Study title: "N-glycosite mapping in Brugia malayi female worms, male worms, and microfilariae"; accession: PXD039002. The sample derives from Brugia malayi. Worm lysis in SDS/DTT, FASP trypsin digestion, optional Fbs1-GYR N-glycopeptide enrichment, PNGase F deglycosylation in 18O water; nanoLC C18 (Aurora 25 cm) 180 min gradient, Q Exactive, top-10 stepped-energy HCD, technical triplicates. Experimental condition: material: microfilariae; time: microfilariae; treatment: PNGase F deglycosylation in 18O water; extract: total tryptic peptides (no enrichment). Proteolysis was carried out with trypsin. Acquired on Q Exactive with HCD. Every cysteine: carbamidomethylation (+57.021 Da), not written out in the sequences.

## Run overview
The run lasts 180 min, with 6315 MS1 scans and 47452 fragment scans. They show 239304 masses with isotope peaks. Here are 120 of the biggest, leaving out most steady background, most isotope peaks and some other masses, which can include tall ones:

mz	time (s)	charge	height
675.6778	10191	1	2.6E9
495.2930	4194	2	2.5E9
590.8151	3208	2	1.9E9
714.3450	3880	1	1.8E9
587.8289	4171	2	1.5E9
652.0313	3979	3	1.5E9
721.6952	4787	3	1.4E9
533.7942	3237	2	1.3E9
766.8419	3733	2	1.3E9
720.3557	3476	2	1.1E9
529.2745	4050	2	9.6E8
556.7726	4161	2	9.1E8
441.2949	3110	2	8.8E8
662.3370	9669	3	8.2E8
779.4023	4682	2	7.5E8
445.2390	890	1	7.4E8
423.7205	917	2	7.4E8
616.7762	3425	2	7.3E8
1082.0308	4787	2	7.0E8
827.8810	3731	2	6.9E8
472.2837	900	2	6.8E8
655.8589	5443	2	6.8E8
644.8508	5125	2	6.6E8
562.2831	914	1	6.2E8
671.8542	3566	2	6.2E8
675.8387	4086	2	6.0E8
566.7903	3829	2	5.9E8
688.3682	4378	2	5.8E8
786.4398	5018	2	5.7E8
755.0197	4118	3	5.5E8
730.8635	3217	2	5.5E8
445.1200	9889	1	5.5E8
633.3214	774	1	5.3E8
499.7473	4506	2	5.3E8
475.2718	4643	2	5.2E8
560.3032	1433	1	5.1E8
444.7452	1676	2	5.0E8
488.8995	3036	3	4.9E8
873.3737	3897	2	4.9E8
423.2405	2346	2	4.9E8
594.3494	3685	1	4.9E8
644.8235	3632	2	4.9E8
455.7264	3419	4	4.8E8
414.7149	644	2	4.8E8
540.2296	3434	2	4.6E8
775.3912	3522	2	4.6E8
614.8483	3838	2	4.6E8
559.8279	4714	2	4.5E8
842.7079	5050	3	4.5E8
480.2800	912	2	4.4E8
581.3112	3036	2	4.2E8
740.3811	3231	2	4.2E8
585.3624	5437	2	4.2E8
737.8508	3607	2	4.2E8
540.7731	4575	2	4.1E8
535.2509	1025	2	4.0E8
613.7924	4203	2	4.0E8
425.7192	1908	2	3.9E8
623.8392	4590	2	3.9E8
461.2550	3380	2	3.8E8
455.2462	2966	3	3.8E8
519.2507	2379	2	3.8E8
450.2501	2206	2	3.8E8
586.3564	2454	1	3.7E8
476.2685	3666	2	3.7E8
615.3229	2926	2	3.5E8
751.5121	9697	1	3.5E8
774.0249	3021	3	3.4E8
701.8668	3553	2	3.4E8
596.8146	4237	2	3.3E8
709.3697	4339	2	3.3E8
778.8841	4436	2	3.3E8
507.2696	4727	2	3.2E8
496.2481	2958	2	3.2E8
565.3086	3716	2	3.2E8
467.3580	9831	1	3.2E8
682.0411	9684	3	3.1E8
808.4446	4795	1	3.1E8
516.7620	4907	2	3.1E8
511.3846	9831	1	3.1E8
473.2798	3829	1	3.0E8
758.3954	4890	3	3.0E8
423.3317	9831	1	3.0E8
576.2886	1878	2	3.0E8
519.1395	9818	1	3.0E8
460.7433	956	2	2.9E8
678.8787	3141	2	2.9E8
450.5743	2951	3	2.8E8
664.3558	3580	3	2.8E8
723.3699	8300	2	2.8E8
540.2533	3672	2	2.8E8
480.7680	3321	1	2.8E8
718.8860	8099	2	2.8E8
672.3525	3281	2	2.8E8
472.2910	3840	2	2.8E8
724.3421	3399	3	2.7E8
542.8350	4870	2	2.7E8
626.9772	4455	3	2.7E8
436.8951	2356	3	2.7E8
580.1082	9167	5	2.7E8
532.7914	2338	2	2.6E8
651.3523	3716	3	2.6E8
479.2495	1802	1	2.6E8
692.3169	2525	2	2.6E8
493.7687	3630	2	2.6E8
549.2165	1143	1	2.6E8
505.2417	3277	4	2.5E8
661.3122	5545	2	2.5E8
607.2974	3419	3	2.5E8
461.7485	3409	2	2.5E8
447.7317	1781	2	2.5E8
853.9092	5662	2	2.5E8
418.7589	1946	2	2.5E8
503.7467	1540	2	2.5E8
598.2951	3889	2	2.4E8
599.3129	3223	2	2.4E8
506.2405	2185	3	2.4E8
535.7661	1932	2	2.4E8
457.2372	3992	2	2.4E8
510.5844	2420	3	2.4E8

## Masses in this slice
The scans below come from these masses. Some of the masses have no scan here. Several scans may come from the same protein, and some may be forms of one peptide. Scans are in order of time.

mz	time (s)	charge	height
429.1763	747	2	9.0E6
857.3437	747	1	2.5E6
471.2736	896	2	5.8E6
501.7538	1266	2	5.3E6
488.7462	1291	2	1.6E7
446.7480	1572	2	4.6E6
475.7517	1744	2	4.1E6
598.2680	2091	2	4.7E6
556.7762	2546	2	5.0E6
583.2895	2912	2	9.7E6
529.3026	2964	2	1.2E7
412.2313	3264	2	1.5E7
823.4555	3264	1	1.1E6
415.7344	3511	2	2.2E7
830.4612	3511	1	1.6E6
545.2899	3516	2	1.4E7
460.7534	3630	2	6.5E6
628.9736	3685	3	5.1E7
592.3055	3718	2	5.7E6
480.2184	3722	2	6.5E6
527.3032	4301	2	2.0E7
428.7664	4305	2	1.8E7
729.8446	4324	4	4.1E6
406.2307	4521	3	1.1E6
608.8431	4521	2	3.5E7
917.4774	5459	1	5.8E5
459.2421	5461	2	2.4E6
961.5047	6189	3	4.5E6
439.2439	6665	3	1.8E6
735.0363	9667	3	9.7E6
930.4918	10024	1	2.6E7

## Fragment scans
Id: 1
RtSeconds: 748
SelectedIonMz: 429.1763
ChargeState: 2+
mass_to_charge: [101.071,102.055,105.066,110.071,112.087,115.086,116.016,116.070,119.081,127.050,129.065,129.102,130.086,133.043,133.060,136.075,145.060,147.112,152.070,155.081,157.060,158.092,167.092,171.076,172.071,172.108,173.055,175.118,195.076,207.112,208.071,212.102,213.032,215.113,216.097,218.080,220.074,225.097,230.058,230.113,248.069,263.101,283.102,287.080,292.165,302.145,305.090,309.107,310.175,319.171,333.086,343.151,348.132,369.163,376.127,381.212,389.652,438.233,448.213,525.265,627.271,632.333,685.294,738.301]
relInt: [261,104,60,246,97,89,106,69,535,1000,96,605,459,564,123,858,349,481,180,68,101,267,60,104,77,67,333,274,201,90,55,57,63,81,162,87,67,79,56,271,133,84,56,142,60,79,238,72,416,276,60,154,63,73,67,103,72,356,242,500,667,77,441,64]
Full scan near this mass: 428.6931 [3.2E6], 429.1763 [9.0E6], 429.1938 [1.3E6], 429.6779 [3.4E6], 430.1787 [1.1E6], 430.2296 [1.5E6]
Peak assignments:
m/z 147.112: y1 +K
m/z 310.175: y2 +Y
m/z 381.212: y3 +A
m/z 438.233: y4 +G
m/z 525.265: y5 +S
m/z 685.294: y6 +C
m/z 343.151: y6^2+
m/z 173.055: b2 +GD
m/z 333.086: b3 +C
m/z 129.102: y1-18
m/z 130.086: y1-17
m/z 292.165: y2-18
m/z 145.060: a2
m/z 305.090: a3
m/z 216.097: int. SGA
m/z 376.127: int. CSGA
m/z 133.043: Imm-C(cam)
m/z 136.075: Imm-Y
Hits: {"GDCSGAYK": 0.99}
From: Annexin (Bma-nex-2, A0A4E9FUF6)

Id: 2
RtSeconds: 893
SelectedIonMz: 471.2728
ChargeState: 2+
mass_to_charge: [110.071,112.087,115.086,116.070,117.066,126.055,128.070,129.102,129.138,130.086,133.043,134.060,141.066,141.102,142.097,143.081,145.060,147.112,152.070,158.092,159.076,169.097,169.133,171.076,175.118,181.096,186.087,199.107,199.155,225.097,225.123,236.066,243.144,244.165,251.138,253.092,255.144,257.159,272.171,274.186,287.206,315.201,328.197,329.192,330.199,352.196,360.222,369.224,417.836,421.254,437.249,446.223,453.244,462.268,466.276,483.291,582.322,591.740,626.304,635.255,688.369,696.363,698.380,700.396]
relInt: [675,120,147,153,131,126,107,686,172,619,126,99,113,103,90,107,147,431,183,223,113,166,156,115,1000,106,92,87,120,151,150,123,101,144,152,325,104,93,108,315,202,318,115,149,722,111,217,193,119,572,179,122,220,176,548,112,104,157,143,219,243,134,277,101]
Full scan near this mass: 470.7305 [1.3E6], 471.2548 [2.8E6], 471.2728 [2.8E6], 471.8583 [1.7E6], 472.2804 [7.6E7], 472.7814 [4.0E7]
Peak assignments:
m/z 147.112: y1 +K
m/z 244.165: y2 +P
m/z 315.201: y3 +A
m/z 700.396: y7
m/z 698.380: b7
m/z 129.102: y1-18
m/z 130.086: y1-17
m/z 225.123: b2-17
m/z 328.197: a3
m/z 462.268: p-18^2+
Hits: {"QLNATVAPK": 0.55}
From: Protein YIPF (Bm6344, A0A0H5S6E4), if the peptide is right

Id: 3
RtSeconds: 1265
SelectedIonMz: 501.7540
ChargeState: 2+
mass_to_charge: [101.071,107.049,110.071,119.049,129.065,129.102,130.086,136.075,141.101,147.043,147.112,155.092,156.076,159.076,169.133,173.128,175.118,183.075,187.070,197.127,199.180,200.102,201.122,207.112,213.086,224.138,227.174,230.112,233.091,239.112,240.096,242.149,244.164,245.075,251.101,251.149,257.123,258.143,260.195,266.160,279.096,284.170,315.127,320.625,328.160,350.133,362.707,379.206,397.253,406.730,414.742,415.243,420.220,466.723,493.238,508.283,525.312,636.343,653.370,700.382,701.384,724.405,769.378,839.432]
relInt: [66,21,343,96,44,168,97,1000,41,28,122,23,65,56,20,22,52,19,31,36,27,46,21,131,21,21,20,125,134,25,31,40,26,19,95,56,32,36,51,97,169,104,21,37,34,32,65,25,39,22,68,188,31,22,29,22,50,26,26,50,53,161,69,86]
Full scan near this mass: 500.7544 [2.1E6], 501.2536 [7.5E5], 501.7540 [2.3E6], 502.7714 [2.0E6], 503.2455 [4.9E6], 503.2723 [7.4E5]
Peak assignments:
m/z 147.112: y1 +K
m/z 284.170: y2 +H
m/z 397.253: y3 +L
m/z 525.312: y4 +Q
m/z 653.370: y5 +Q
m/z 724.405: y6 +A
m/z 362.707: y6^2+
m/z 839.432: y7 +D
m/z 420.220: y7^2+
m/z 279.096: b2 +YD
m/z 350.133: b3 +A
m/z 129.102: y1-18
m/z 130.086: y1-17
m/z 266.160: y2-18
m/z 508.283: y4-17
m/z 636.343: y5-17
m/z 251.101: a2
m/z 493.238: p-17^2+
m/z 159.076: int. DA-28
m/z 187.070: int. DA
m/z 200.102: int. AQ
m/z 242.149: int. QL
m/z 251.149: int. LH
m/z 257.123: int. QQ
m/z 315.127: int. DAQ
m/z 328.160: int. AQQ
m/z 379.206: int. QLH
m/z 101.071: Imm-Q
m/z 110.071: Imm-H
m/z 136.075: Imm-Y
Hits: {"YDAQQLHK": 0.99}
From: Annexin (Bma-nex-2, A0A4E9FUF6)

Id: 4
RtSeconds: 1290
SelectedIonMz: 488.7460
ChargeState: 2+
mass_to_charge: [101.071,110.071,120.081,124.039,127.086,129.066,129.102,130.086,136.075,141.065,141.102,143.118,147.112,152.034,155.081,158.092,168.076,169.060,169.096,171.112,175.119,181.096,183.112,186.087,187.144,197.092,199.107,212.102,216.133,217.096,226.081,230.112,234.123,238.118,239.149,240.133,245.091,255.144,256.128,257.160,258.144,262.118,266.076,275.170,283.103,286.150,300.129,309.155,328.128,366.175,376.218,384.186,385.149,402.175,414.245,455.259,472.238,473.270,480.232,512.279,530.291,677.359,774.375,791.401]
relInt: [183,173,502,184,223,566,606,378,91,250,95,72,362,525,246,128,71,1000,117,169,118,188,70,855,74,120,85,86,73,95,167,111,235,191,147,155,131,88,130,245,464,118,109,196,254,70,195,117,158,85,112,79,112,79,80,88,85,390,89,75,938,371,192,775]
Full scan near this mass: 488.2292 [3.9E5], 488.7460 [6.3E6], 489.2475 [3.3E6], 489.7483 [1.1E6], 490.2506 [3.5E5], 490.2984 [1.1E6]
Peak assignments:
m/z 147.112: y1 +K
m/z 275.170: y2 +Q
m/z 376.218: y3 +T
m/z 473.270: y4 +P
m/z 530.291: y5 +G
m/z 677.359: y6 +F
m/z 791.401: y7 +N
m/z 186.087: b2 +GQ
m/z 300.129: b3 +N
m/z 129.102: y1-18
m/z 130.086: y1-17
m/z 257.160: y2-18
m/z 258.144: y2-17
m/z 455.259: y4-18
m/z 512.279: y5-18
m/z 774.375: y7-17
m/z 168.076: b2-18
m/z 169.060: b2-17
m/z 283.103: b3-17
m/z 158.092: a2
m/z 480.232: p-17^2+
m/z 127.086: int. GP-28
m/z 155.081: int. GP
m/z 171.112: int. PT-28
m/z 181.096: int. PT-18
m/z 199.107: int. PT
m/z 212.102: int. TQ-18
m/z 230.112: int. TQ
m/z 234.123: int. NF-28
m/z 238.118: int. GPT-18
m/z 256.128: int. GPT
m/z 262.118: int. NF
m/z 384.186: int. GPTQ
m/z 101.071: Imm-Q
m/z 120.081: Imm-F
Hits: {"GQNFGPTQK": 0.99}
From: BMA-GRL-17 (Bma-grl-17, A0A0K0J881)

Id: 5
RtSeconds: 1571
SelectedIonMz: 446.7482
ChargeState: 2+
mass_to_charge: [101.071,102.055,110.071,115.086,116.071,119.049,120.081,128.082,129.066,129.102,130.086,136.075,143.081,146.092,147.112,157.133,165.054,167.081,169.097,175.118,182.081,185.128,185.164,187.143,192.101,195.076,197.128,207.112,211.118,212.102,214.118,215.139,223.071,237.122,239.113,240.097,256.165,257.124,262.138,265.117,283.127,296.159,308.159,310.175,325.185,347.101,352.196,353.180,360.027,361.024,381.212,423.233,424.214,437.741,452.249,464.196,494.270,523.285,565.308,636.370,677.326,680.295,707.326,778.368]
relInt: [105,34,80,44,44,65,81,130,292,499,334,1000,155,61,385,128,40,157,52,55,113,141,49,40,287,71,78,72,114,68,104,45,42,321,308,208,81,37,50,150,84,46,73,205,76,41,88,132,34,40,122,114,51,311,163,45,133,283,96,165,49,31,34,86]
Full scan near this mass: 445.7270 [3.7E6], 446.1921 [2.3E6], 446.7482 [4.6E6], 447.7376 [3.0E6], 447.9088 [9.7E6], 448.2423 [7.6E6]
Peak assignments:
m/z 147.112: y1 +K
m/z 310.175: y2 +Y
m/z 381.212: y3 +A
m/z 452.249: y4 +A
m/z 523.285: y5 +A
m/z 636.370: y6 +I
m/z 257.124: b2 +QQ
m/z 129.102: y1-18
m/z 130.086: y1-17
m/z 239.113: b2-18
m/z 240.097: b2-17
m/z 352.196: b3-18
m/z 353.180: b3-17
m/z 423.233: b4-18
m/z 424.214: b4-17
m/z 494.270: b5-18
m/z 565.308: b6-18
m/z 101.071: a1
m/z 437.741: p-18^2+
m/z 115.086: int. AA-28
m/z 143.081: int. AA
m/z 157.133: int. IA-28
m/z 185.128: int. IA
m/z 214.118: int. AAA
m/z 256.165: int. IAA
m/z 136.075: Imm-Y
Hits: {"QQIAAAYK": 0.99}
From: Annexin (Bma-nex-2, A0A4E9FUF6)

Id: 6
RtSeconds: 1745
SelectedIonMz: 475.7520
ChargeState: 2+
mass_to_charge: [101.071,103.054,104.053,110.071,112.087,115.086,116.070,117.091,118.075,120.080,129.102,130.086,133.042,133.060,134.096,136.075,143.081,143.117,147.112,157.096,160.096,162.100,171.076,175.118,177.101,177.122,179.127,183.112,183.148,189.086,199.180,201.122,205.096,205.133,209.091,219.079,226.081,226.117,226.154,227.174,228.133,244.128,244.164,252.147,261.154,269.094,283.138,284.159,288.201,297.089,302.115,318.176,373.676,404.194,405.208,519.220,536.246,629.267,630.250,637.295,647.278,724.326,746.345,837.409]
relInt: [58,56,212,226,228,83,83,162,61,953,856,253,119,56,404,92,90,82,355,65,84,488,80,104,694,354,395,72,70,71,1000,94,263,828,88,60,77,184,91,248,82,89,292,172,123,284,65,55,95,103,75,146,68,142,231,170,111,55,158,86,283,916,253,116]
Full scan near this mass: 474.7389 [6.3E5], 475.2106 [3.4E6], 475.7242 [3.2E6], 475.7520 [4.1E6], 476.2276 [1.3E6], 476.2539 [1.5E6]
Peak assignments:
m/z 147.112: y1 +K
m/z 261.154: y2 +N
m/z 318.176: y3 +G
m/z 405.208: y4 +S
m/z 536.246: y5 +M
m/z 637.295: y6 +T
m/z 724.326: y7 +S
m/z 837.409: y8 +L
m/z 227.174: b2 +LL
m/z 129.102: y1-18
m/z 130.086: y1-17
m/z 244.128: y2-17
m/z 519.220: y5-17
m/z 199.180: a2
m/z 104.053: Imm-M
Hits: {"LLSTMSGNK": 0.99}
From: Large ribosomal subunit protein P2 (Bm1_49630, A8QCH8)

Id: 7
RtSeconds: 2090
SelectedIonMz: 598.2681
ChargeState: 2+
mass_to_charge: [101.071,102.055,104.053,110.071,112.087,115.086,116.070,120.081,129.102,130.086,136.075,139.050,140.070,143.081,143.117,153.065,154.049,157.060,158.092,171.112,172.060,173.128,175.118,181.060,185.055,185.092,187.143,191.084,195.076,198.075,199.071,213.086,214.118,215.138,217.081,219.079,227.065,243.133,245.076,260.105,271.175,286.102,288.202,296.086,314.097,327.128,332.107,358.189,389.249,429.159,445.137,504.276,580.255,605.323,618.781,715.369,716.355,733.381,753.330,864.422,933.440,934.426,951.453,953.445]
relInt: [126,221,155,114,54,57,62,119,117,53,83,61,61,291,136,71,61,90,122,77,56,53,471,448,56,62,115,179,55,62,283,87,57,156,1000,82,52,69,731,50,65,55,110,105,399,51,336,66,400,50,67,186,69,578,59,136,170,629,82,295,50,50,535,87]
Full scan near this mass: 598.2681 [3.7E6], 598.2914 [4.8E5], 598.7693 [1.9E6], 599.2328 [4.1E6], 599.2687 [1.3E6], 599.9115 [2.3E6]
Peak assignments:
m/z 175.118: y1 +R
m/z 288.202: y2 +L
m/z 389.249: y3 +T
m/z 504.276: y4 +D
m/z 605.323: y5 +T
m/z 733.381: y6 +Q
m/z 864.422: y7 +M
m/z 951.453: y8 +S
m/z 245.076: b2 +DE
m/z 332.107: b3 +S
m/z 158.092: y1-17
m/z 271.175: y2-17
m/z 715.369: y6-18
m/z 716.355: y6-17
m/z 358.189: y6-18^2+
m/z 933.440: y8-18
m/z 934.426: y8-17
m/z 227.065: b2-18
m/z 314.097: b3-18
m/z 445.137: b4-18
m/z 217.081: a2
m/z 187.143: int. TL-28
m/z 191.084: int. SM-28
m/z 215.138: int. TL
m/z 219.079: int. SM
m/z 260.105: int. MQ
m/z 101.071: Imm-Q
m/z 102.055: Imm-E
m/z 104.053: Imm-M
m/z 112.087: Imm-R-17
Hits: {"DESMQTDTLR": 0.99}
From: Annexin (Bma-nex-2, A0A4E9FUF6)

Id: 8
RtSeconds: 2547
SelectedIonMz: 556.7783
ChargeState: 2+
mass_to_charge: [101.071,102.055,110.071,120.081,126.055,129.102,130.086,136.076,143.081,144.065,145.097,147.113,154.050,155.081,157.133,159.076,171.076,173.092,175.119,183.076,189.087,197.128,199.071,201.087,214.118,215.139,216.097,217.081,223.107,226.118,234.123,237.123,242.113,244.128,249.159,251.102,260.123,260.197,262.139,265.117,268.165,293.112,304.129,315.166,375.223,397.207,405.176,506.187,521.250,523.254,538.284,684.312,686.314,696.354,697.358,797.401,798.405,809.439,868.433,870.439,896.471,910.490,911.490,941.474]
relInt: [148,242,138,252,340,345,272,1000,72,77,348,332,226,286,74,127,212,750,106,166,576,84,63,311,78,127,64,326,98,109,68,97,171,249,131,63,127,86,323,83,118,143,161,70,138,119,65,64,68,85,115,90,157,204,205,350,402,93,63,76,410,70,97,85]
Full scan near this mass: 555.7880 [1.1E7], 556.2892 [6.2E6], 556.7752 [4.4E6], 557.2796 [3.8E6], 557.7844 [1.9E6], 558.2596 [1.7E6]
Peak assignments:
m/z 147.113: y1 +K
m/z 260.197: y2 +L
m/z 809.439: y7
m/z 896.471: y8 +S
m/z 217.081: b2 +SE
m/z 129.102: y1-18
m/z 130.086: y1-17
m/z 199.071: b2-18
m/z 189.087: a2
m/z 102.055: Imm-E
m/z 136.076: Imm-Y
Hits: {"SESGSYEILK": 0.90}
From: BMA-DIF-1 (bma-dif-1, A0A0H5SHY6)
Probable co-eluting peptide: EAITGTYIDK/2 at m/z 555.79, with b2 201.087, y2 262.139, y3 375.223, y4 538.284, y6 696.354, y7 797.401, y8 910.490

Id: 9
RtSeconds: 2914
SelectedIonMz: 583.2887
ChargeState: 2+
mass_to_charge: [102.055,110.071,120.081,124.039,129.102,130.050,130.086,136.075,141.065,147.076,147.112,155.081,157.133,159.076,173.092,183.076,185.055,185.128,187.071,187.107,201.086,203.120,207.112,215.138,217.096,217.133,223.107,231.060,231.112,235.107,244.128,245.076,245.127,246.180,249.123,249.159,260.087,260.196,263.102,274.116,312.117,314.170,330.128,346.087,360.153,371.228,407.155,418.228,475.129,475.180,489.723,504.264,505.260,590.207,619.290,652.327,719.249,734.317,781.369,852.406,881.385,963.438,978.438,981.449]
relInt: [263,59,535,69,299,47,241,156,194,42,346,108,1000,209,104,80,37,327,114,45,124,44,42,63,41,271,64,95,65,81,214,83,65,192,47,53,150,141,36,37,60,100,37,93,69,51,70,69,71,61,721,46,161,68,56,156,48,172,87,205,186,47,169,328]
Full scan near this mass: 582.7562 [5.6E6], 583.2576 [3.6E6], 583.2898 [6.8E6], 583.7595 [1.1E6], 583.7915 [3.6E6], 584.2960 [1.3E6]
Peak assignments:
m/z 147.112: y1 +K
m/z 246.180: y2 +V
m/z 418.228: y4 +GD
m/z 505.260: y5 +S
m/z 652.327: y6 +F
m/z 781.369: y7 +E
m/z 852.406: y8 +A
m/z 981.449: y9 +E
m/z 185.128: b2 +AI
m/z 314.170: b3 +E
m/z 129.102: y1-18
m/z 130.086: y1-17
m/z 244.128: y5-18^2+
m/z 963.438: y9-18
m/z 157.133: a2
m/z 173.092: int. EA-28
m/z 183.076: int. EA-18
m/z 201.086: int. EA
m/z 207.112: int. FS-28
m/z 217.096: int. FS-18
m/z 235.107: int. FS
m/z 260.087: int. SGD
m/z 312.117: int. EAE-18
m/z 330.128: int. EAE
m/z 407.155: int. FSGD
m/z 102.055: Imm-E
m/z 120.081: Imm-F
Hits: {"AIEAEFSGDVK": 0.99}
From: Annexin (Bma-nex-2, A0A4E9FUF6)

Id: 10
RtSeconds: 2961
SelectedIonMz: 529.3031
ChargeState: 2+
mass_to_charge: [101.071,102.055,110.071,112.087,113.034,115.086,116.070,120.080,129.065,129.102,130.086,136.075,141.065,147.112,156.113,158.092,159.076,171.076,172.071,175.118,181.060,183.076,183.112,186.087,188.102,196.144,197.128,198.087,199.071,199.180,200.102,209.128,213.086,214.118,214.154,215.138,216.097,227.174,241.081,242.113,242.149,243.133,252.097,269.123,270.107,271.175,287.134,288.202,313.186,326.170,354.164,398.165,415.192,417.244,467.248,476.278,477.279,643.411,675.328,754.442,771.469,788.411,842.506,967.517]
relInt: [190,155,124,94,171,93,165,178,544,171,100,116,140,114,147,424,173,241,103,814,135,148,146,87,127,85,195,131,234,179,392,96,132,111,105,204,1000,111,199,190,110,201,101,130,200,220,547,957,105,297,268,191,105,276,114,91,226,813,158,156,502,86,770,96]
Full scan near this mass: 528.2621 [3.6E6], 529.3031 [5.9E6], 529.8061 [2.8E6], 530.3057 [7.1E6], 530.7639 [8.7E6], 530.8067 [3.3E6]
Peak assignments:
m/z 175.118: y1 +R
m/z 288.202: y2 +L
m/z 417.244: y3 +E
m/z 643.411: y5 +II
m/z 771.469: y6 +Q
m/z 842.506: y7 +A
m/z 216.097: b2 +TN
m/z 287.134: b3 +A
m/z 415.192: b4 +Q
m/z 158.092: y1-17
m/z 271.175: y2-17
m/z 754.442: y6-17
m/z 198.087: b2-18
m/z 199.071: b2-17
m/z 269.123: b3-18
m/z 270.107: b3-17
m/z 398.165: b4-17
m/z 188.102: a2
m/z 186.087: int. NA
m/z 199.180: int. II-28
m/z 200.102: int. AQ
m/z 214.154: int. QI-28
m/z 215.138: int. IE-28
m/z 227.174: int. II
m/z 242.149: int. QI
m/z 243.133: int. IE
m/z 313.186: int. AQI
m/z 101.071: Imm-Q
m/z 102.055: Imm-E
m/z 112.087: Imm-R-17
Hits: {"TNAQIIELR": 0.99}
From: Annexin (Bma-nex-2, A0A4E9FUF6)

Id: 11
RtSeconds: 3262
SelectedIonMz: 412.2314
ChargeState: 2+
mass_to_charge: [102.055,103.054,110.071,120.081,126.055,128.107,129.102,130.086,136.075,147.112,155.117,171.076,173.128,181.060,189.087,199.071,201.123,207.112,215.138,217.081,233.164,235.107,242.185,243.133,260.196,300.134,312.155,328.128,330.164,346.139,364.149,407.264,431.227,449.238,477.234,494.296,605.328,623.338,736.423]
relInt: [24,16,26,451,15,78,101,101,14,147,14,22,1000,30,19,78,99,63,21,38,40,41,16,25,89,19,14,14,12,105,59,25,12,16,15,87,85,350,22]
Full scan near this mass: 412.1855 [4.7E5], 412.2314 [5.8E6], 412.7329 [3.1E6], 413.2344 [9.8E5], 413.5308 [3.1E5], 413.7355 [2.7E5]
Peak assignments:
m/z 147.112: y1 +K
m/z 260.196: y2 +I
m/z 407.264: y3 +F
m/z 494.296: y4 +S
m/z 623.338: y5 +E
m/z 736.423: y6 +L
m/z 201.123: b2 +SL
m/z 330.164: b3 +E
m/z 129.102: y1-18
m/z 130.086: y1-17
m/z 242.185: y2-18
m/z 605.328: y5-18
m/z 312.155: b3-18
m/z 173.128: a2
m/z 189.087: int. ES-28
m/z 199.071: int. ES-18
m/z 207.112: int. SF-28
m/z 215.138: int. LE-28
m/z 217.081: int. ES
m/z 235.107: int. SF
m/z 243.133: int. LE
m/z 346.139: int. ESF-18
m/z 364.149: int. ESF
m/z 477.234: int. LESF
m/z 102.055: Imm-E
m/z 120.081: Imm-F
Hits: {"SLESFIK": 0.99}
From: Annexin (Bma-nex-2, A0A4E9FUF6)

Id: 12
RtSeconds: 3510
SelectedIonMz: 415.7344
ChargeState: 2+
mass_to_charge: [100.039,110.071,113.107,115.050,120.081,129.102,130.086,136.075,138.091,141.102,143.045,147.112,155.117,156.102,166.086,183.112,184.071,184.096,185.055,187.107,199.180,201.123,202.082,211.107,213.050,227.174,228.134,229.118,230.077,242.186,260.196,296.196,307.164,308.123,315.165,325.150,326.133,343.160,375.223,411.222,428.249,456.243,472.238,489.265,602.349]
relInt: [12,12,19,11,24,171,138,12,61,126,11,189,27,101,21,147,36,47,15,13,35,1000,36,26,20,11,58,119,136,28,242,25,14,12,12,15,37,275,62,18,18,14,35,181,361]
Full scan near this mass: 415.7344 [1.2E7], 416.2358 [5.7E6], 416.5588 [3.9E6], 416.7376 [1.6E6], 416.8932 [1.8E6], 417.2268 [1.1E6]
Peak assignments:
m/z 147.112: y1 +K
m/z 260.196: y2 +L
m/z 375.223: y3 +D
m/z 489.265: y4 +N
m/z 602.349: y5 +I
m/z 229.118: b2 +DL
m/z 456.243: b4 +IN
m/z 129.102: y1-18
m/z 130.086: y1-17
m/z 242.186: y2-18
m/z 472.238: y4-17
m/z 211.107: b2-18
m/z 201.123: a2
m/z 428.249: a4
m/z 199.180: int. LI-28
m/z 202.082: int. ND-28
m/z 227.174: int. LI
m/z 228.134: int. IN
m/z 230.077: int. ND
m/z 343.160: int. IND
Hits: {"DLINDLK": 0.95}
From: Annexin (Bma-nex-2, A0A4E9FUF6)

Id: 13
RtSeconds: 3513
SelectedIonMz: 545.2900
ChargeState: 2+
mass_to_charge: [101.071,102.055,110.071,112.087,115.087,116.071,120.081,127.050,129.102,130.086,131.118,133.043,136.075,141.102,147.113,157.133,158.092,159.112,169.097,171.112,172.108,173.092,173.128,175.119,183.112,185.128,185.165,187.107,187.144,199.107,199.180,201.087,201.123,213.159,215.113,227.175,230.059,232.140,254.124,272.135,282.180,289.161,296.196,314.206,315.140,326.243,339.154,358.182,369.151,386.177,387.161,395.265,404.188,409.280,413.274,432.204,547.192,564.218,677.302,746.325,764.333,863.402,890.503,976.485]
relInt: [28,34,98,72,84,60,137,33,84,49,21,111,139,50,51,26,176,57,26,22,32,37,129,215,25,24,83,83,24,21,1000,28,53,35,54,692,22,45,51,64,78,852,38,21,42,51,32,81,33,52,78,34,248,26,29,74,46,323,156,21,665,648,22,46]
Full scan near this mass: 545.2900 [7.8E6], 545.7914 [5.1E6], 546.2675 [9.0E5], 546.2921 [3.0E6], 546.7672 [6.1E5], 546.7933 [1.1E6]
Peak assignments:
m/z 175.119: y1 +R
m/z 232.140: y2 +G
m/z 289.161: y3 +G
m/z 404.188: y4 +N[Deamidated]
m/z 564.218: y5 +C
m/z 677.302: y6 +L
m/z 339.154: y6^2+
m/z 764.333: y7 +S
m/z 863.402: y8 +V
m/z 432.204: y8^2+
m/z 976.485: y9 +L
m/z 227.175: b2 +LL
m/z 326.243: b3 +V
m/z 413.274: b4 +S
m/z 158.092: y1-17
m/z 215.113: y2-17
m/z 272.135: y3-17
m/z 386.177: y4-18
m/z 387.161: y4-17
m/z 547.192: y5-17
m/z 746.325: y7-18
m/z 395.265: b4-18
m/z 199.180: a2
m/z 159.112: int. VS-28
m/z 169.097: int. VS-18
m/z 173.128: int. SL-28
m/z 183.112: int. SL-18
m/z 185.165: int. LV-28
m/z 187.107: int. VS
m/z 201.123: int. SL
m/z 213.159: int. LV
m/z 112.087: Imm-R-17
m/z 133.043: Imm-C(cam)
Hits: {"LLVSLCN[Deamidated]GGR": 0.99}
From: Annexin (Bma-nex-2, A0A4E9FUF6)

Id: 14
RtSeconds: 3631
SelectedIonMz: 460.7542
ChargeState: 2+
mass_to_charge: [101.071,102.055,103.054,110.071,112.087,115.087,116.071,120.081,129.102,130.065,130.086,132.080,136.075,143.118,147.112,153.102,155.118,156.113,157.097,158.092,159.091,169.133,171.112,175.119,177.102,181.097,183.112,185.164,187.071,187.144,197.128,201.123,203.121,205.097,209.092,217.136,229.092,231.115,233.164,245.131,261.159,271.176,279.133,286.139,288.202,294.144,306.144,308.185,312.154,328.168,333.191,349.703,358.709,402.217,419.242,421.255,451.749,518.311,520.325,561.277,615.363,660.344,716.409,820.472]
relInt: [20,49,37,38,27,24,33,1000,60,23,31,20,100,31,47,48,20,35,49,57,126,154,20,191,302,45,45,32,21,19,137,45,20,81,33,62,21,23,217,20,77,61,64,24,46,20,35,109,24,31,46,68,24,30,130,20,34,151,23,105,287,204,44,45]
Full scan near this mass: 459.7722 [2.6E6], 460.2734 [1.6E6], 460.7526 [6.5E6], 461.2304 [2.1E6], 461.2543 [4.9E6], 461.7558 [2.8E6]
Peak assignments:
m/z 175.119: y1 +R
m/z 288.202: y2 +L
m/z 419.242: y3 +M
m/z 518.311: y4 +V
m/z 615.363: y5 +P
m/z 308.185: y5^2+
m/z 716.409: y6 +T
m/z 358.709: y6^2+
m/z 205.097: b2 +GF
m/z 306.144: b3 +T
m/z 158.092: y1-17
m/z 271.176: y2-17
m/z 402.217: y3-17
m/z 349.703: y6-18^2+
m/z 177.102: a2
m/z 451.749: p-18^2+
m/z 169.133: int. PV-28
m/z 197.128: int. PV
m/z 203.121: int. VM-28
m/z 217.136: int. ML-28
m/z 231.115: int. VM
m/z 245.131: int. ML
m/z 328.168: int. PVM
m/z 112.087: Imm-R-17
m/z 120.081: Imm-F
Hits: {"GFTPVMLR": 0.90}
From: BMA-DIF-1 (bma-dif-1, A0A0H5SHY6)

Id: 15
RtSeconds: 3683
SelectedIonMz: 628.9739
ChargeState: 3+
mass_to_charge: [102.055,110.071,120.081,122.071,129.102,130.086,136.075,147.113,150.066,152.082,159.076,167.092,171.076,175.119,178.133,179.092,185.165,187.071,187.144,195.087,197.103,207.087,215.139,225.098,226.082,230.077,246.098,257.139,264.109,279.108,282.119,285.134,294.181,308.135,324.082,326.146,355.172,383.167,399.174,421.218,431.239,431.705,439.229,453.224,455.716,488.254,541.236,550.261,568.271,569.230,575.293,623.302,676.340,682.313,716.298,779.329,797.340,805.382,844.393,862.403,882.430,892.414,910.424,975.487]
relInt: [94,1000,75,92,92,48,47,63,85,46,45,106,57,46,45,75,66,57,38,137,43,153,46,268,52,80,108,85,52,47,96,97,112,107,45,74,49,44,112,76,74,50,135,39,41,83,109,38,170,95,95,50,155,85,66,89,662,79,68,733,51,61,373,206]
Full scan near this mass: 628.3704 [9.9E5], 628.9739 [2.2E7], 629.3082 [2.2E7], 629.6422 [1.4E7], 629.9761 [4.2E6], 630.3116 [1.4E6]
Peak assignments:
m/z 147.113: y1 +K
m/z 294.181: y2 +F
m/z 431.239: y3 +H
m/z 575.293: y5 +SG
m/z 676.340: y6 +T
m/z 805.382: y7 +E
m/z 862.403: y8 +G
m/z 431.705: y8^2+
m/z 975.487: y9 +I
m/z 225.098: b2 +HS
m/z 326.146: b3 +T
m/z 439.229: b4 +L
m/z 568.271: b5 +E
m/z 682.313: b6 +N
m/z 797.340: b7 +D
m/z 399.174: b7^2+
m/z 910.424: b8 +L
m/z 455.716: b8^2+
m/z 129.102: y1-18
m/z 130.086: y1-17
m/z 844.393: y8-18
m/z 207.087: b2-18
m/z 308.135: b3-18
m/z 421.218: b4-18
m/z 550.261: b5-18
m/z 779.329: b7-18
m/z 892.414: b8-18
m/z 197.103: a2
m/z 882.430: a8
m/z 623.302: p-17^3+
m/z 159.076: int. GE-28
m/z 167.092: int. GH-28
m/z 187.071: int. GE
m/z 187.144: int. TL-28
m/z 195.087: int. GH
m/z 215.139: int. TL
m/z 230.077: int. ND
m/z 257.139: int. HF-28
m/z 264.109: int. SGH-18
m/z 282.119: int. SGH
m/z 285.134: int. HF
m/z 383.167: int. TSGH
m/z 102.055: Imm-E
m/z 110.071: Imm-H
m/z 120.081: Imm-F
Hits: {"HSTLENDLIGETSGHFK": 0.99}
From: Annexin (Bma-nex-2, A0A4E9FUF6)

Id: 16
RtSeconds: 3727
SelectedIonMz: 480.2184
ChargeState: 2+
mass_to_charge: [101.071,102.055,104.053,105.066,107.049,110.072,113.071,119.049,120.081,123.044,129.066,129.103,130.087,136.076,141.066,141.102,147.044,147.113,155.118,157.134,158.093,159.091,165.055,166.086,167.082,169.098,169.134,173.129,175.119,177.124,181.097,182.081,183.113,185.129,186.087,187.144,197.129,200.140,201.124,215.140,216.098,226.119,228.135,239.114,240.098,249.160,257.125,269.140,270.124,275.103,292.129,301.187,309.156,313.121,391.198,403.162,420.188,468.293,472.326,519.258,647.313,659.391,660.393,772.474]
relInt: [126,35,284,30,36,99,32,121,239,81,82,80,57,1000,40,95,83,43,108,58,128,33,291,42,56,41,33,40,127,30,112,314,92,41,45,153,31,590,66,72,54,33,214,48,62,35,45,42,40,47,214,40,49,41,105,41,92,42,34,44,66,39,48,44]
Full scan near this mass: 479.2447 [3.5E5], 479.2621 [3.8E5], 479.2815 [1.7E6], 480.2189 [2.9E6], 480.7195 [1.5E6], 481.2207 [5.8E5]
Peak assignments:
m/z 182.081: y1 +Y
m/z 313.121: y2 +M
m/z 228.135: b2 +NI
m/z 391.198: b3 +Y
m/z 519.258: b4 +Q
m/z 647.313: b5 +Q
m/z 200.140: a2
m/z 257.125: int. QQ
m/z 292.129: int. YQ
m/z 420.188: int. YQQ
m/z 101.071: Imm-Q
m/z 104.053: Imm-M
m/z 136.076: Imm-Y
Hits: {"NIYQQMY": 0.50}
From: Annexin (Bma-nex-2, A0A4E9FUF6), if the peptide is right

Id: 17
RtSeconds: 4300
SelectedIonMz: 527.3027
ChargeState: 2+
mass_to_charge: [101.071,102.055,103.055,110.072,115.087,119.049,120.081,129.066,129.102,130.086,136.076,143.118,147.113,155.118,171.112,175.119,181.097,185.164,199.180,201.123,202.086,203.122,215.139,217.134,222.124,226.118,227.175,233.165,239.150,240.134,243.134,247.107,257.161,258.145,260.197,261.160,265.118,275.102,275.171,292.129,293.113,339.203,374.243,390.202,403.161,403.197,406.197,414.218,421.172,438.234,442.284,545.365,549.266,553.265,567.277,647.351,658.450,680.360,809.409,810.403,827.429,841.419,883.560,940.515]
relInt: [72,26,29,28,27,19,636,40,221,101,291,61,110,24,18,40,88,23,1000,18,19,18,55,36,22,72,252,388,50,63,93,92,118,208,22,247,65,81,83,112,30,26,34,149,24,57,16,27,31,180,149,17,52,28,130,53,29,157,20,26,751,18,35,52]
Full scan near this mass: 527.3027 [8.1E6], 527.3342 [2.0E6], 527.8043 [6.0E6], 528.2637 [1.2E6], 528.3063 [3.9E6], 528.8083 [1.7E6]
Peak assignments:
m/z 147.113: y1 +K
m/z 275.171: y2 +Q
m/z 438.234: y3 +Y
m/z 567.277: y4 +E
m/z 680.360: y5 +L
m/z 827.429: y6 +F
m/z 414.218: y6^2+
m/z 940.515: y7 +I
m/z 227.175: b2 +LI
m/z 374.243: b3 +F
m/z 129.102: y1-18
m/z 130.086: y1-17
m/z 257.161: y2-18
m/z 258.145: y2-17
m/z 549.266: y4-18
m/z 810.403: y6-17
m/z 199.180: a2
m/z 215.139: int. LE-28
m/z 233.165: int. IF-28
m/z 243.134: int. LE
m/z 261.160: int. IF
m/z 265.118: int. EY-28
m/z 275.102: int. EY-18
m/z 292.129: int. YQ
m/z 293.113: int. EY
m/z 390.202: int. FLE
m/z 403.161: int. EYQ-18
m/z 406.197: int. LEY
m/z 421.172: int. EYQ
m/z 553.265: int. FLEY
m/z 101.071: Imm-Q
m/z 102.055: Imm-E
m/z 120.081: Imm-F
m/z 136.076: Imm-Y
Hits: {"LIFLEYQK": 0.99}
From: Annexin (Bma-nex-2, A0A4E9FUF6)

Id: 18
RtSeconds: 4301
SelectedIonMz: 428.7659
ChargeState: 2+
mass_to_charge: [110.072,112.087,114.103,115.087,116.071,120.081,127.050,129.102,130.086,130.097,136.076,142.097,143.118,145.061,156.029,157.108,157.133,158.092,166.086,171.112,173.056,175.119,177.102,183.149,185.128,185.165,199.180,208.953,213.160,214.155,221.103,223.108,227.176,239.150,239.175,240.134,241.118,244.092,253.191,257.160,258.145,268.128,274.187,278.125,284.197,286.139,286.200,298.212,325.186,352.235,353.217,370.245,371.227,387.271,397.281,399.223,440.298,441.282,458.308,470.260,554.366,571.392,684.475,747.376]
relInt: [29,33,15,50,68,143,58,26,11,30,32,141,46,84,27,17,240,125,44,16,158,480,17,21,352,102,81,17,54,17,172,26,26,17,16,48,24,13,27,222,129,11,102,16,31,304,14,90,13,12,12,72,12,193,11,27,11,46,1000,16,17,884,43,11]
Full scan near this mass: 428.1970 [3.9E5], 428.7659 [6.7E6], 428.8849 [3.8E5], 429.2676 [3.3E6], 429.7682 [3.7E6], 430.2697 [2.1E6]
Peak assignments:
m/z 175.119: y1 +R
m/z 274.187: y2 +V
m/z 387.271: y3 +L
m/z 458.308: y4 +A
m/z 571.392: y5 +I
m/z 286.200: y5^2+
m/z 684.475: y6 +L
m/z 173.056: b2 +DG
m/z 286.139: b3 +L
m/z 399.223: b4 +I
m/z 470.260: b5 +A
m/z 157.108: y1-18
m/z 158.092: y1-17
m/z 257.160: y2-17
m/z 370.245: y3-17
m/z 440.298: y4-18
m/z 441.282: y4-17
m/z 554.366: y5-17
m/z 268.128: b3-18
m/z 145.061: a2
m/z 258.145: a3
m/z 371.227: a4
m/z 143.118: int. GL-28
m/z 157.133: int. IA-28
m/z 171.112: int. GL
m/z 185.128: int. IA
m/z 185.165: int. LV-28
m/z 199.180: int. LI-28
m/z 213.160: int. LV
m/z 227.176: int. LI
m/z 284.197: int. GLI
m/z 298.212: int. LIA
m/z 397.281: int. IALV
m/z 112.087: Imm-R-17
Hits: {"DGLIALVR": 0.99}
From: Annexin (Bma-nex-2, A0A4E9FUF6)

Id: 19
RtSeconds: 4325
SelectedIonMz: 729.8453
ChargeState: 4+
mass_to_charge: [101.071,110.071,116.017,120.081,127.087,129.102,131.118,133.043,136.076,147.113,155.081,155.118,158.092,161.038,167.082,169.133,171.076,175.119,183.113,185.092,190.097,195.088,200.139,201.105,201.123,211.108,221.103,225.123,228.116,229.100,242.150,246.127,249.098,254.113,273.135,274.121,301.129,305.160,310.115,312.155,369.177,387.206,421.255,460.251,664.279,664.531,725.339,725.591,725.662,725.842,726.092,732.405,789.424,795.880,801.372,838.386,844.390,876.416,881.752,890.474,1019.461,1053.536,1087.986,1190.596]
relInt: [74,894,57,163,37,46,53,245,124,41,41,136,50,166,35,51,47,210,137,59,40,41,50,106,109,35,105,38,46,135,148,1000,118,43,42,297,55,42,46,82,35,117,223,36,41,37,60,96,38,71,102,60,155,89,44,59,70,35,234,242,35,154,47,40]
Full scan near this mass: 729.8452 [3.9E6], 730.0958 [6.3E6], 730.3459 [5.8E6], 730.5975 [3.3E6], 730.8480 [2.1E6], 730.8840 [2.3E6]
Peak assignments:
m/z 175.119: y1 +R
m/z 421.255: y3 +VF
m/z 732.405: y6 +PVD
m/z 789.424: y7 +G
m/z 890.474: y8 +T
m/z 1053.536: y9 +Y
m/z 1190.596: y10 +H
m/z 795.880: y14^2+
m/z 1019.461: y19^2+
m/z 1087.986: y20^2+ +H
m/z 725.662: y20^3+
m/z 801.372: y22^3+ +VQ
m/z 881.752: y24^3+ +LQ
m/z 274.121: b2 +CL
m/z 387.206: b3 +L
m/z 158.092: y1-17
m/z 305.160: y2-17
m/z 133.043: a1
m/z 246.127: a2
m/z 725.339: p-18^4+
m/z 725.591: p-17^4+
m/z 127.087: int. GP-28
m/z 155.081: int. GP
m/z 167.082: int. SP-18
m/z 185.092: int. SP
m/z 195.088: int. HG
m/z 242.150: int. LQ
m/z 273.135: int. HY-28
m/z 301.129: int. HY
m/z 310.115: int. HGD
m/z 312.155: int. PVD
m/z 369.177: int. GPVD
m/z 101.071: Imm-Q
m/z 110.071: Imm-H
m/z 120.081: Imm-F
m/z 136.076: Imm-Y
m/z 725.842: p-17^4+ M+1
m/z 726.092: p-17^4+ M+2
Hits: {"CLLQVQHGDSTSPSSEHYTGPVDVFR": 0.99}
From: BMA-DIF-1 (bma-dif-1, A0A0H5SHY6)

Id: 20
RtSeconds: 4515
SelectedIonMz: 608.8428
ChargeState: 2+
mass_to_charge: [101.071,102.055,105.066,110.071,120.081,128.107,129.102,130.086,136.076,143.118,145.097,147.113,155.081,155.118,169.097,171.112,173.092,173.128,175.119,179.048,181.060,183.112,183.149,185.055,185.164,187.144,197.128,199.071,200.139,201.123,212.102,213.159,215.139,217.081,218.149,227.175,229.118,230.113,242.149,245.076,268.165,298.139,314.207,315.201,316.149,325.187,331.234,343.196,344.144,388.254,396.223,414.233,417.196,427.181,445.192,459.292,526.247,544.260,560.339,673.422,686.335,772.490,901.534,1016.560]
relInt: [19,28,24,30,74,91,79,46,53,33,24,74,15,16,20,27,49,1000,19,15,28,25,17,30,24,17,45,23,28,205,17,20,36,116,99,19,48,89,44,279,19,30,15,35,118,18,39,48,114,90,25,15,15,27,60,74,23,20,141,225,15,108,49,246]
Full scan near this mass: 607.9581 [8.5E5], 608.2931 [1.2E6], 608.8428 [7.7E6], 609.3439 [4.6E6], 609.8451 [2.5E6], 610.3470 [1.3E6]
Peak assignments:
m/z 147.113: y1 +K
m/z 218.149: y2 +A
m/z 331.234: y3 +L
m/z 388.254: y4 +G
m/z 459.292: y5 +A
m/z 560.339: y6 +T
m/z 673.422: y7 +I
m/z 772.490: y8 +V
m/z 901.534: y9 +E
m/z 1016.560: y10 +D
m/z 201.123: b2 +SI
m/z 316.149: b3 +D
m/z 445.192: b4 +E
m/z 544.260: b5 +V
m/z 129.102: y1-18
m/z 130.086: y1-17
m/z 200.139: y2-18
m/z 314.207: y3-17
m/z 183.112: b2-18
m/z 298.139: b3-18
m/z 427.181: b4-18
m/z 526.247: b5-18
m/z 173.128: a2
m/z 417.196: a4
m/z 143.118: int. GL-28
m/z 145.097: int. TA-28
m/z 155.081: int. TA-18
m/z 171.112: int. GL
m/z 173.092: int. TA
m/z 185.164: int. VI-28
m/z 187.144: int. IT-28
m/z 197.128: int. IT-18
m/z 212.102: int. TAG-18
m/z 213.159: int. VI
m/z 215.139: int. IT
m/z 217.081: int. DE-28
m/z 229.118: int. ID
m/z 230.113: int. TAG
m/z 242.149: int. AGL
m/z 245.076: int. DE
m/z 343.196: int. ITAG
m/z 344.144: int. DEV
m/z 102.055: Imm-E
Hits: {"SIDEVITAGLAK": 0.99}
From: Large ribosomal subunit protein P2 (Bm1_49630, A8QCH8)

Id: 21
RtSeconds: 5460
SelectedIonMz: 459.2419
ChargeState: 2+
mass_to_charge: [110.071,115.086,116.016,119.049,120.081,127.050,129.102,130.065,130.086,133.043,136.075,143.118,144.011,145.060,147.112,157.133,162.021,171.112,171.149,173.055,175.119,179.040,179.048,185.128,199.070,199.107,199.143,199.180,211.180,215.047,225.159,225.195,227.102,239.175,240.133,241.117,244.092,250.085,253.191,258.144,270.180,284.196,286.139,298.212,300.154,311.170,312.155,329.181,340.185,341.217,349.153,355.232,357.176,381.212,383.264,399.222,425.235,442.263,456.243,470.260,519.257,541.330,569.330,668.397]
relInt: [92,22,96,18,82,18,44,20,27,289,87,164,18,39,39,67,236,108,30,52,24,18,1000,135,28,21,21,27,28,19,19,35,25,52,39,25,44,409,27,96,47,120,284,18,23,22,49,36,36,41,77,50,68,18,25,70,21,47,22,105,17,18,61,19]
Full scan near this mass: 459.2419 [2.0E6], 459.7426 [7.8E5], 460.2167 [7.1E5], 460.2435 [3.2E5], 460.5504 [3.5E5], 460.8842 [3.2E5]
Peak assignments:
m/z 179.048: y1 +C
m/z 250.085: y2 +A
m/z 349.153: y3 +V
m/z 519.257: y5 +AV
m/z 173.055: b2 +DG
m/z 286.139: b3 +L
m/z 399.222: b4 +L
m/z 470.260: b5 +A
m/z 569.330: b6 +V
m/z 668.397: b7 +V
m/z 381.212: b4-18
m/z 145.060: a2
m/z 258.144: a3
m/z 442.263: a5
m/z 541.330: a6
m/z 143.118: int. GL-28
m/z 157.133: int. LA-28
m/z 171.112: int. GL
m/z 171.149: int. VV-28
m/z 185.128: int. LA
m/z 199.143: int. VV
m/z 270.180: int. AVV
m/z 284.196: int. GLL
m/z 298.212: int. LLA
m/z 341.217: int. AVVA
m/z 355.232: int. GLLA
m/z 383.264: int. LAVV
m/z 133.043: Imm-C(cam)
Hits: {"DGLLAVVAC": 0.99}
From: Annexin (Bma-nex-2, A0A4E9FUF6)

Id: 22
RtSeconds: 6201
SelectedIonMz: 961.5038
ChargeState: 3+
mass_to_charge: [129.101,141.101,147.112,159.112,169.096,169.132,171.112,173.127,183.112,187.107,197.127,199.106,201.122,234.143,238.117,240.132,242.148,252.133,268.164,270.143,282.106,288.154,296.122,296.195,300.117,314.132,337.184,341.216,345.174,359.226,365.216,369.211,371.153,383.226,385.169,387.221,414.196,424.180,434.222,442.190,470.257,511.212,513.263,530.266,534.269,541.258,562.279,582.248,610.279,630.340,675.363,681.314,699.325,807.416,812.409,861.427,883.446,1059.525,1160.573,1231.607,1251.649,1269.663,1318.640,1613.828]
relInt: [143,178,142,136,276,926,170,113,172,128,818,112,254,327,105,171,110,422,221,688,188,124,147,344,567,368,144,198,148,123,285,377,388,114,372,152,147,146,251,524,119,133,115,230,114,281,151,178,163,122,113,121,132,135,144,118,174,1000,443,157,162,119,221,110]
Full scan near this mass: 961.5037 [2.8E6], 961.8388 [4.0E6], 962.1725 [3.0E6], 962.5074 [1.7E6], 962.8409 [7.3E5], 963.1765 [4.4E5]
Peak assignments:
m/z 147.112: y1 +K
m/z 234.143: y2 +S
m/z 434.222: y4 +AE
m/z 562.279: y5 +Q
m/z 675.363: y6 +L
m/z 861.427: y8 +DA
m/z 1059.525: y10 +PT
m/z 530.266: y10^2+
m/z 1160.573: y11 +T
m/z 1231.607: y12 +A
m/z 1318.640: y13 +S
m/z 1613.828: y16 +PVV
m/z 807.416: y16^2+
m/z 201.122: b2 +IS
m/z 288.154: b3 +S
m/z 387.221: b4 +V
m/z 1269.663: b14
m/z 129.101: y1-18
m/z 345.174: y3-18
m/z 183.112: b2-18
m/z 270.143: b3-18
m/z 369.211: b4-18
m/z 1251.649: b14-18
m/z 173.127: a2
m/z 359.226: a4
m/z 242.148: int. AAV
m/z 268.164: int. APV
m/z 282.106: int. PSD-18
m/z 296.122: int. PTD-18
m/z 296.195: int. PVV
m/z 300.117: int. PSD
m/z 314.132: int. PTD
m/z 371.153: int. PSDA
m/z 383.226: int. PVVS
m/z 385.169: int. PTDA
m/z 442.190: int. PSDAA
m/z 541.258: int. PSDAAV
Hits: {"ISSVPSDAAVSAIAPVVSATPTDALQAESK": 0.90}
From: Large ribosomal subunit protein P2 (Bm1_49630, A8QCH8)

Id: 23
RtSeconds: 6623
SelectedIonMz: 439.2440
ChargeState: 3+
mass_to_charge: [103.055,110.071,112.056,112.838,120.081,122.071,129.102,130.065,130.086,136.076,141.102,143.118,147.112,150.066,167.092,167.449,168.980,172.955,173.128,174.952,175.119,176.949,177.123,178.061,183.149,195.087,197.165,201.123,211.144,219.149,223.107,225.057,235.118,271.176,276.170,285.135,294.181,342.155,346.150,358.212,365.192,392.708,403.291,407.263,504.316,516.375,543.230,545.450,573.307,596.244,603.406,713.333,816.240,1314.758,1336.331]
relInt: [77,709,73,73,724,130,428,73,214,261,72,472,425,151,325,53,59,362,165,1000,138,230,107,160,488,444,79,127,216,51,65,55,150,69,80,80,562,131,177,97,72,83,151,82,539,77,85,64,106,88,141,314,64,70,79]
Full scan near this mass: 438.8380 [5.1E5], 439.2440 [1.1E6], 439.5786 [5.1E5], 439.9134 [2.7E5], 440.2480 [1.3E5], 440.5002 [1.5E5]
Peak assignments: none
Hits: no peptide assigned

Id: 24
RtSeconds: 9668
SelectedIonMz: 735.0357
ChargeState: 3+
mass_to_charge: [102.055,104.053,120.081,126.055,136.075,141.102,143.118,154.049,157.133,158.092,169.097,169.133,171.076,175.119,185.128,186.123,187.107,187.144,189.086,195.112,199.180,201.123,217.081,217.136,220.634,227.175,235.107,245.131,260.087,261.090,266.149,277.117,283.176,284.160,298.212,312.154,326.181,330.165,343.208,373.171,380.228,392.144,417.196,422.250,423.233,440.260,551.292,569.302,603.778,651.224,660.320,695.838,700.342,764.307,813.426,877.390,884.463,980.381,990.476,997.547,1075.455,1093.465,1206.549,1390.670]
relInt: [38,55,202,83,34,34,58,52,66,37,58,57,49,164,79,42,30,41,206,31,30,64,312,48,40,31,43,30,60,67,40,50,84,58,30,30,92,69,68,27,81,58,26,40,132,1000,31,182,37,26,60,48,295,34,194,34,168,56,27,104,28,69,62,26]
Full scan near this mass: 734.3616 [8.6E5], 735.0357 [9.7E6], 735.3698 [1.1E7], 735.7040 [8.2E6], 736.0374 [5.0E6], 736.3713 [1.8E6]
Peak assignments:
m/z 175.119: y1 +R
m/z 343.208: y3 +PA
m/z 440.260: y4 +P
m/z 220.634: y4^2+
m/z 569.302: y5 +E
m/z 700.342: y6 +M
m/z 813.426: y7 +L
m/z 884.463: y8 +A
m/z 997.547: y9 +L
m/z 217.081: b2 +SE
m/z 330.165: b3 +L
m/z 417.196: b4 +S
m/z 980.381: b9
m/z 1093.465: b10 +L
m/z 1206.549: b11 +I
m/z 1390.670: b13 +LA
m/z 158.092: y1-17
m/z 326.181: y3-17
m/z 422.250: y4-18
m/z 423.233: y4-17
m/z 551.292: y5-18
m/z 312.154: b3-18
m/z 1075.455: b10-18
m/z 189.086: a2
m/z 141.102: int. PA-28
m/z 157.133: int. LA-28
m/z 169.097: int. PA
m/z 185.128: int. LA
m/z 195.112: int. PP
m/z 199.180: int. LI-28
m/z 201.123: int. LS
m/z 217.136: int. LM-28
m/z 227.175: int. LI
m/z 245.131: int. LM
m/z 260.087: int. SGD
m/z 261.090: int. ME
m/z 266.149: int. PPA
m/z 277.117: int. FE
m/z 298.212: int. ILA
m/z 373.171: int. LSGD
m/z 392.144: int. DFE
m/z 102.055: Imm-E
m/z 104.053: Imm-M
m/z 120.081: Imm-F
Hits: {"SELSGDFEDLILALMEPPAR": 0.99}
From: Annexin (Bma-nex-2, A0A4E9FUF6)

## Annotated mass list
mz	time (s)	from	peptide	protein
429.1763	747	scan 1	GDCSGAYK	Bma-nex-2
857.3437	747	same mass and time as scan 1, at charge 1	GDCSGAYK	Bma-nex-2
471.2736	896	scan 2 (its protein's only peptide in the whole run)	QLNATVAPK (uncertain)	Protein YIPF (A0A0H5S6E4), if the peptide is right (rests on one peptide)
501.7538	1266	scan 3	YDAQQLHK	Bma-nex-2
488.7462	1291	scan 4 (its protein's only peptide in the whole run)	GQNFGPTQK	Bma-grl-17 (rests on one peptide)
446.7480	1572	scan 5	QQIAAAYK	Bma-nex-2
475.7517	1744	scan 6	LLSTMSGNK	Large ribosomal subunit protein P2 (A8QCH8)
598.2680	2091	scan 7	DESMQTDTLR	Bma-nex-2
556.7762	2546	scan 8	SESGSYEILK	bma-dif-1
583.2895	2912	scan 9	AIEAEFSGDVK	Bma-nex-2
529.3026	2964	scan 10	TNAQIIELR	Bma-nex-2
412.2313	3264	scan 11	SLESFIK	Bma-nex-2
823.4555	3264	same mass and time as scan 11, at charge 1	SLESFIK	Bma-nex-2
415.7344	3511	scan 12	DLINDLK	Bma-nex-2
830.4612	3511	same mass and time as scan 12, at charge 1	DLINDLK	Bma-nex-2
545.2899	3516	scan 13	LLVSLCN[Deamidated]GGR	Bma-nex-2
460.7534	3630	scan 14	GFTPVMLR	bma-dif-1
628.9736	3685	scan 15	HSTLENDLIGETSGHFK	Bma-nex-2
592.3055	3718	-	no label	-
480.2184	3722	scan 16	NIYQQMY (uncertain)	Bma-nex-2, if the peptide is right
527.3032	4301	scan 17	LIFLEYQK	Bma-nex-2
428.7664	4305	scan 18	DGLIALVR	Bma-nex-2
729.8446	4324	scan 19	CLLQVQHGDSTSPSSEHYTGPVDVFR	bma-dif-1
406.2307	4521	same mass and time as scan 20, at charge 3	SIDEVITAGLAK	Large ribosomal subunit protein P2 (A8QCH8)
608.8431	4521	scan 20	SIDEVITAGLAK	Large ribosomal subunit protein P2 (A8QCH8)
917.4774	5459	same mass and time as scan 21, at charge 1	DGLLAVVAC	Bma-nex-2
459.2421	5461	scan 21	DGLLAVVAC	Bma-nex-2
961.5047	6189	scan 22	ISSVPSDAAVSAIAPVVSATPTDALQAESK	Large ribosomal subunit protein P2 (A8QCH8)
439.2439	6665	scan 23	no label	-
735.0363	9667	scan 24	SELSGDFEDLILALMEPPAR	Bma-nex-2
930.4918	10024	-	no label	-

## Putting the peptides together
- Scans 1, 3, 5, 7, 9, 10, 11, 12, 13, 15, 17, 18, 21 and 24: 14 peptides of Annexin (Bma-nex-2, A0A4E9FUF6). These scans cover residues 285-292, 298-332, 352-360, 368-384, 386-405, 442-449, 458-477 and 529-551 of its 553 residues. Scan 16 may belong here too.
- Scans 6, 20 and 22: 3 peptides of Large ribosomal subunit protein P2 (Bm1_49630, A8QCH8). These scans cover residues 20-28 and 62-103 of its 125 residues.
- Scans 8, 14 and 19: 3 peptides of BMA-DIF-1 (bma-dif-1, A0A0H5SHY6). These scans cover residues 4-13, 137-162 and 272-279 of its 306 residues.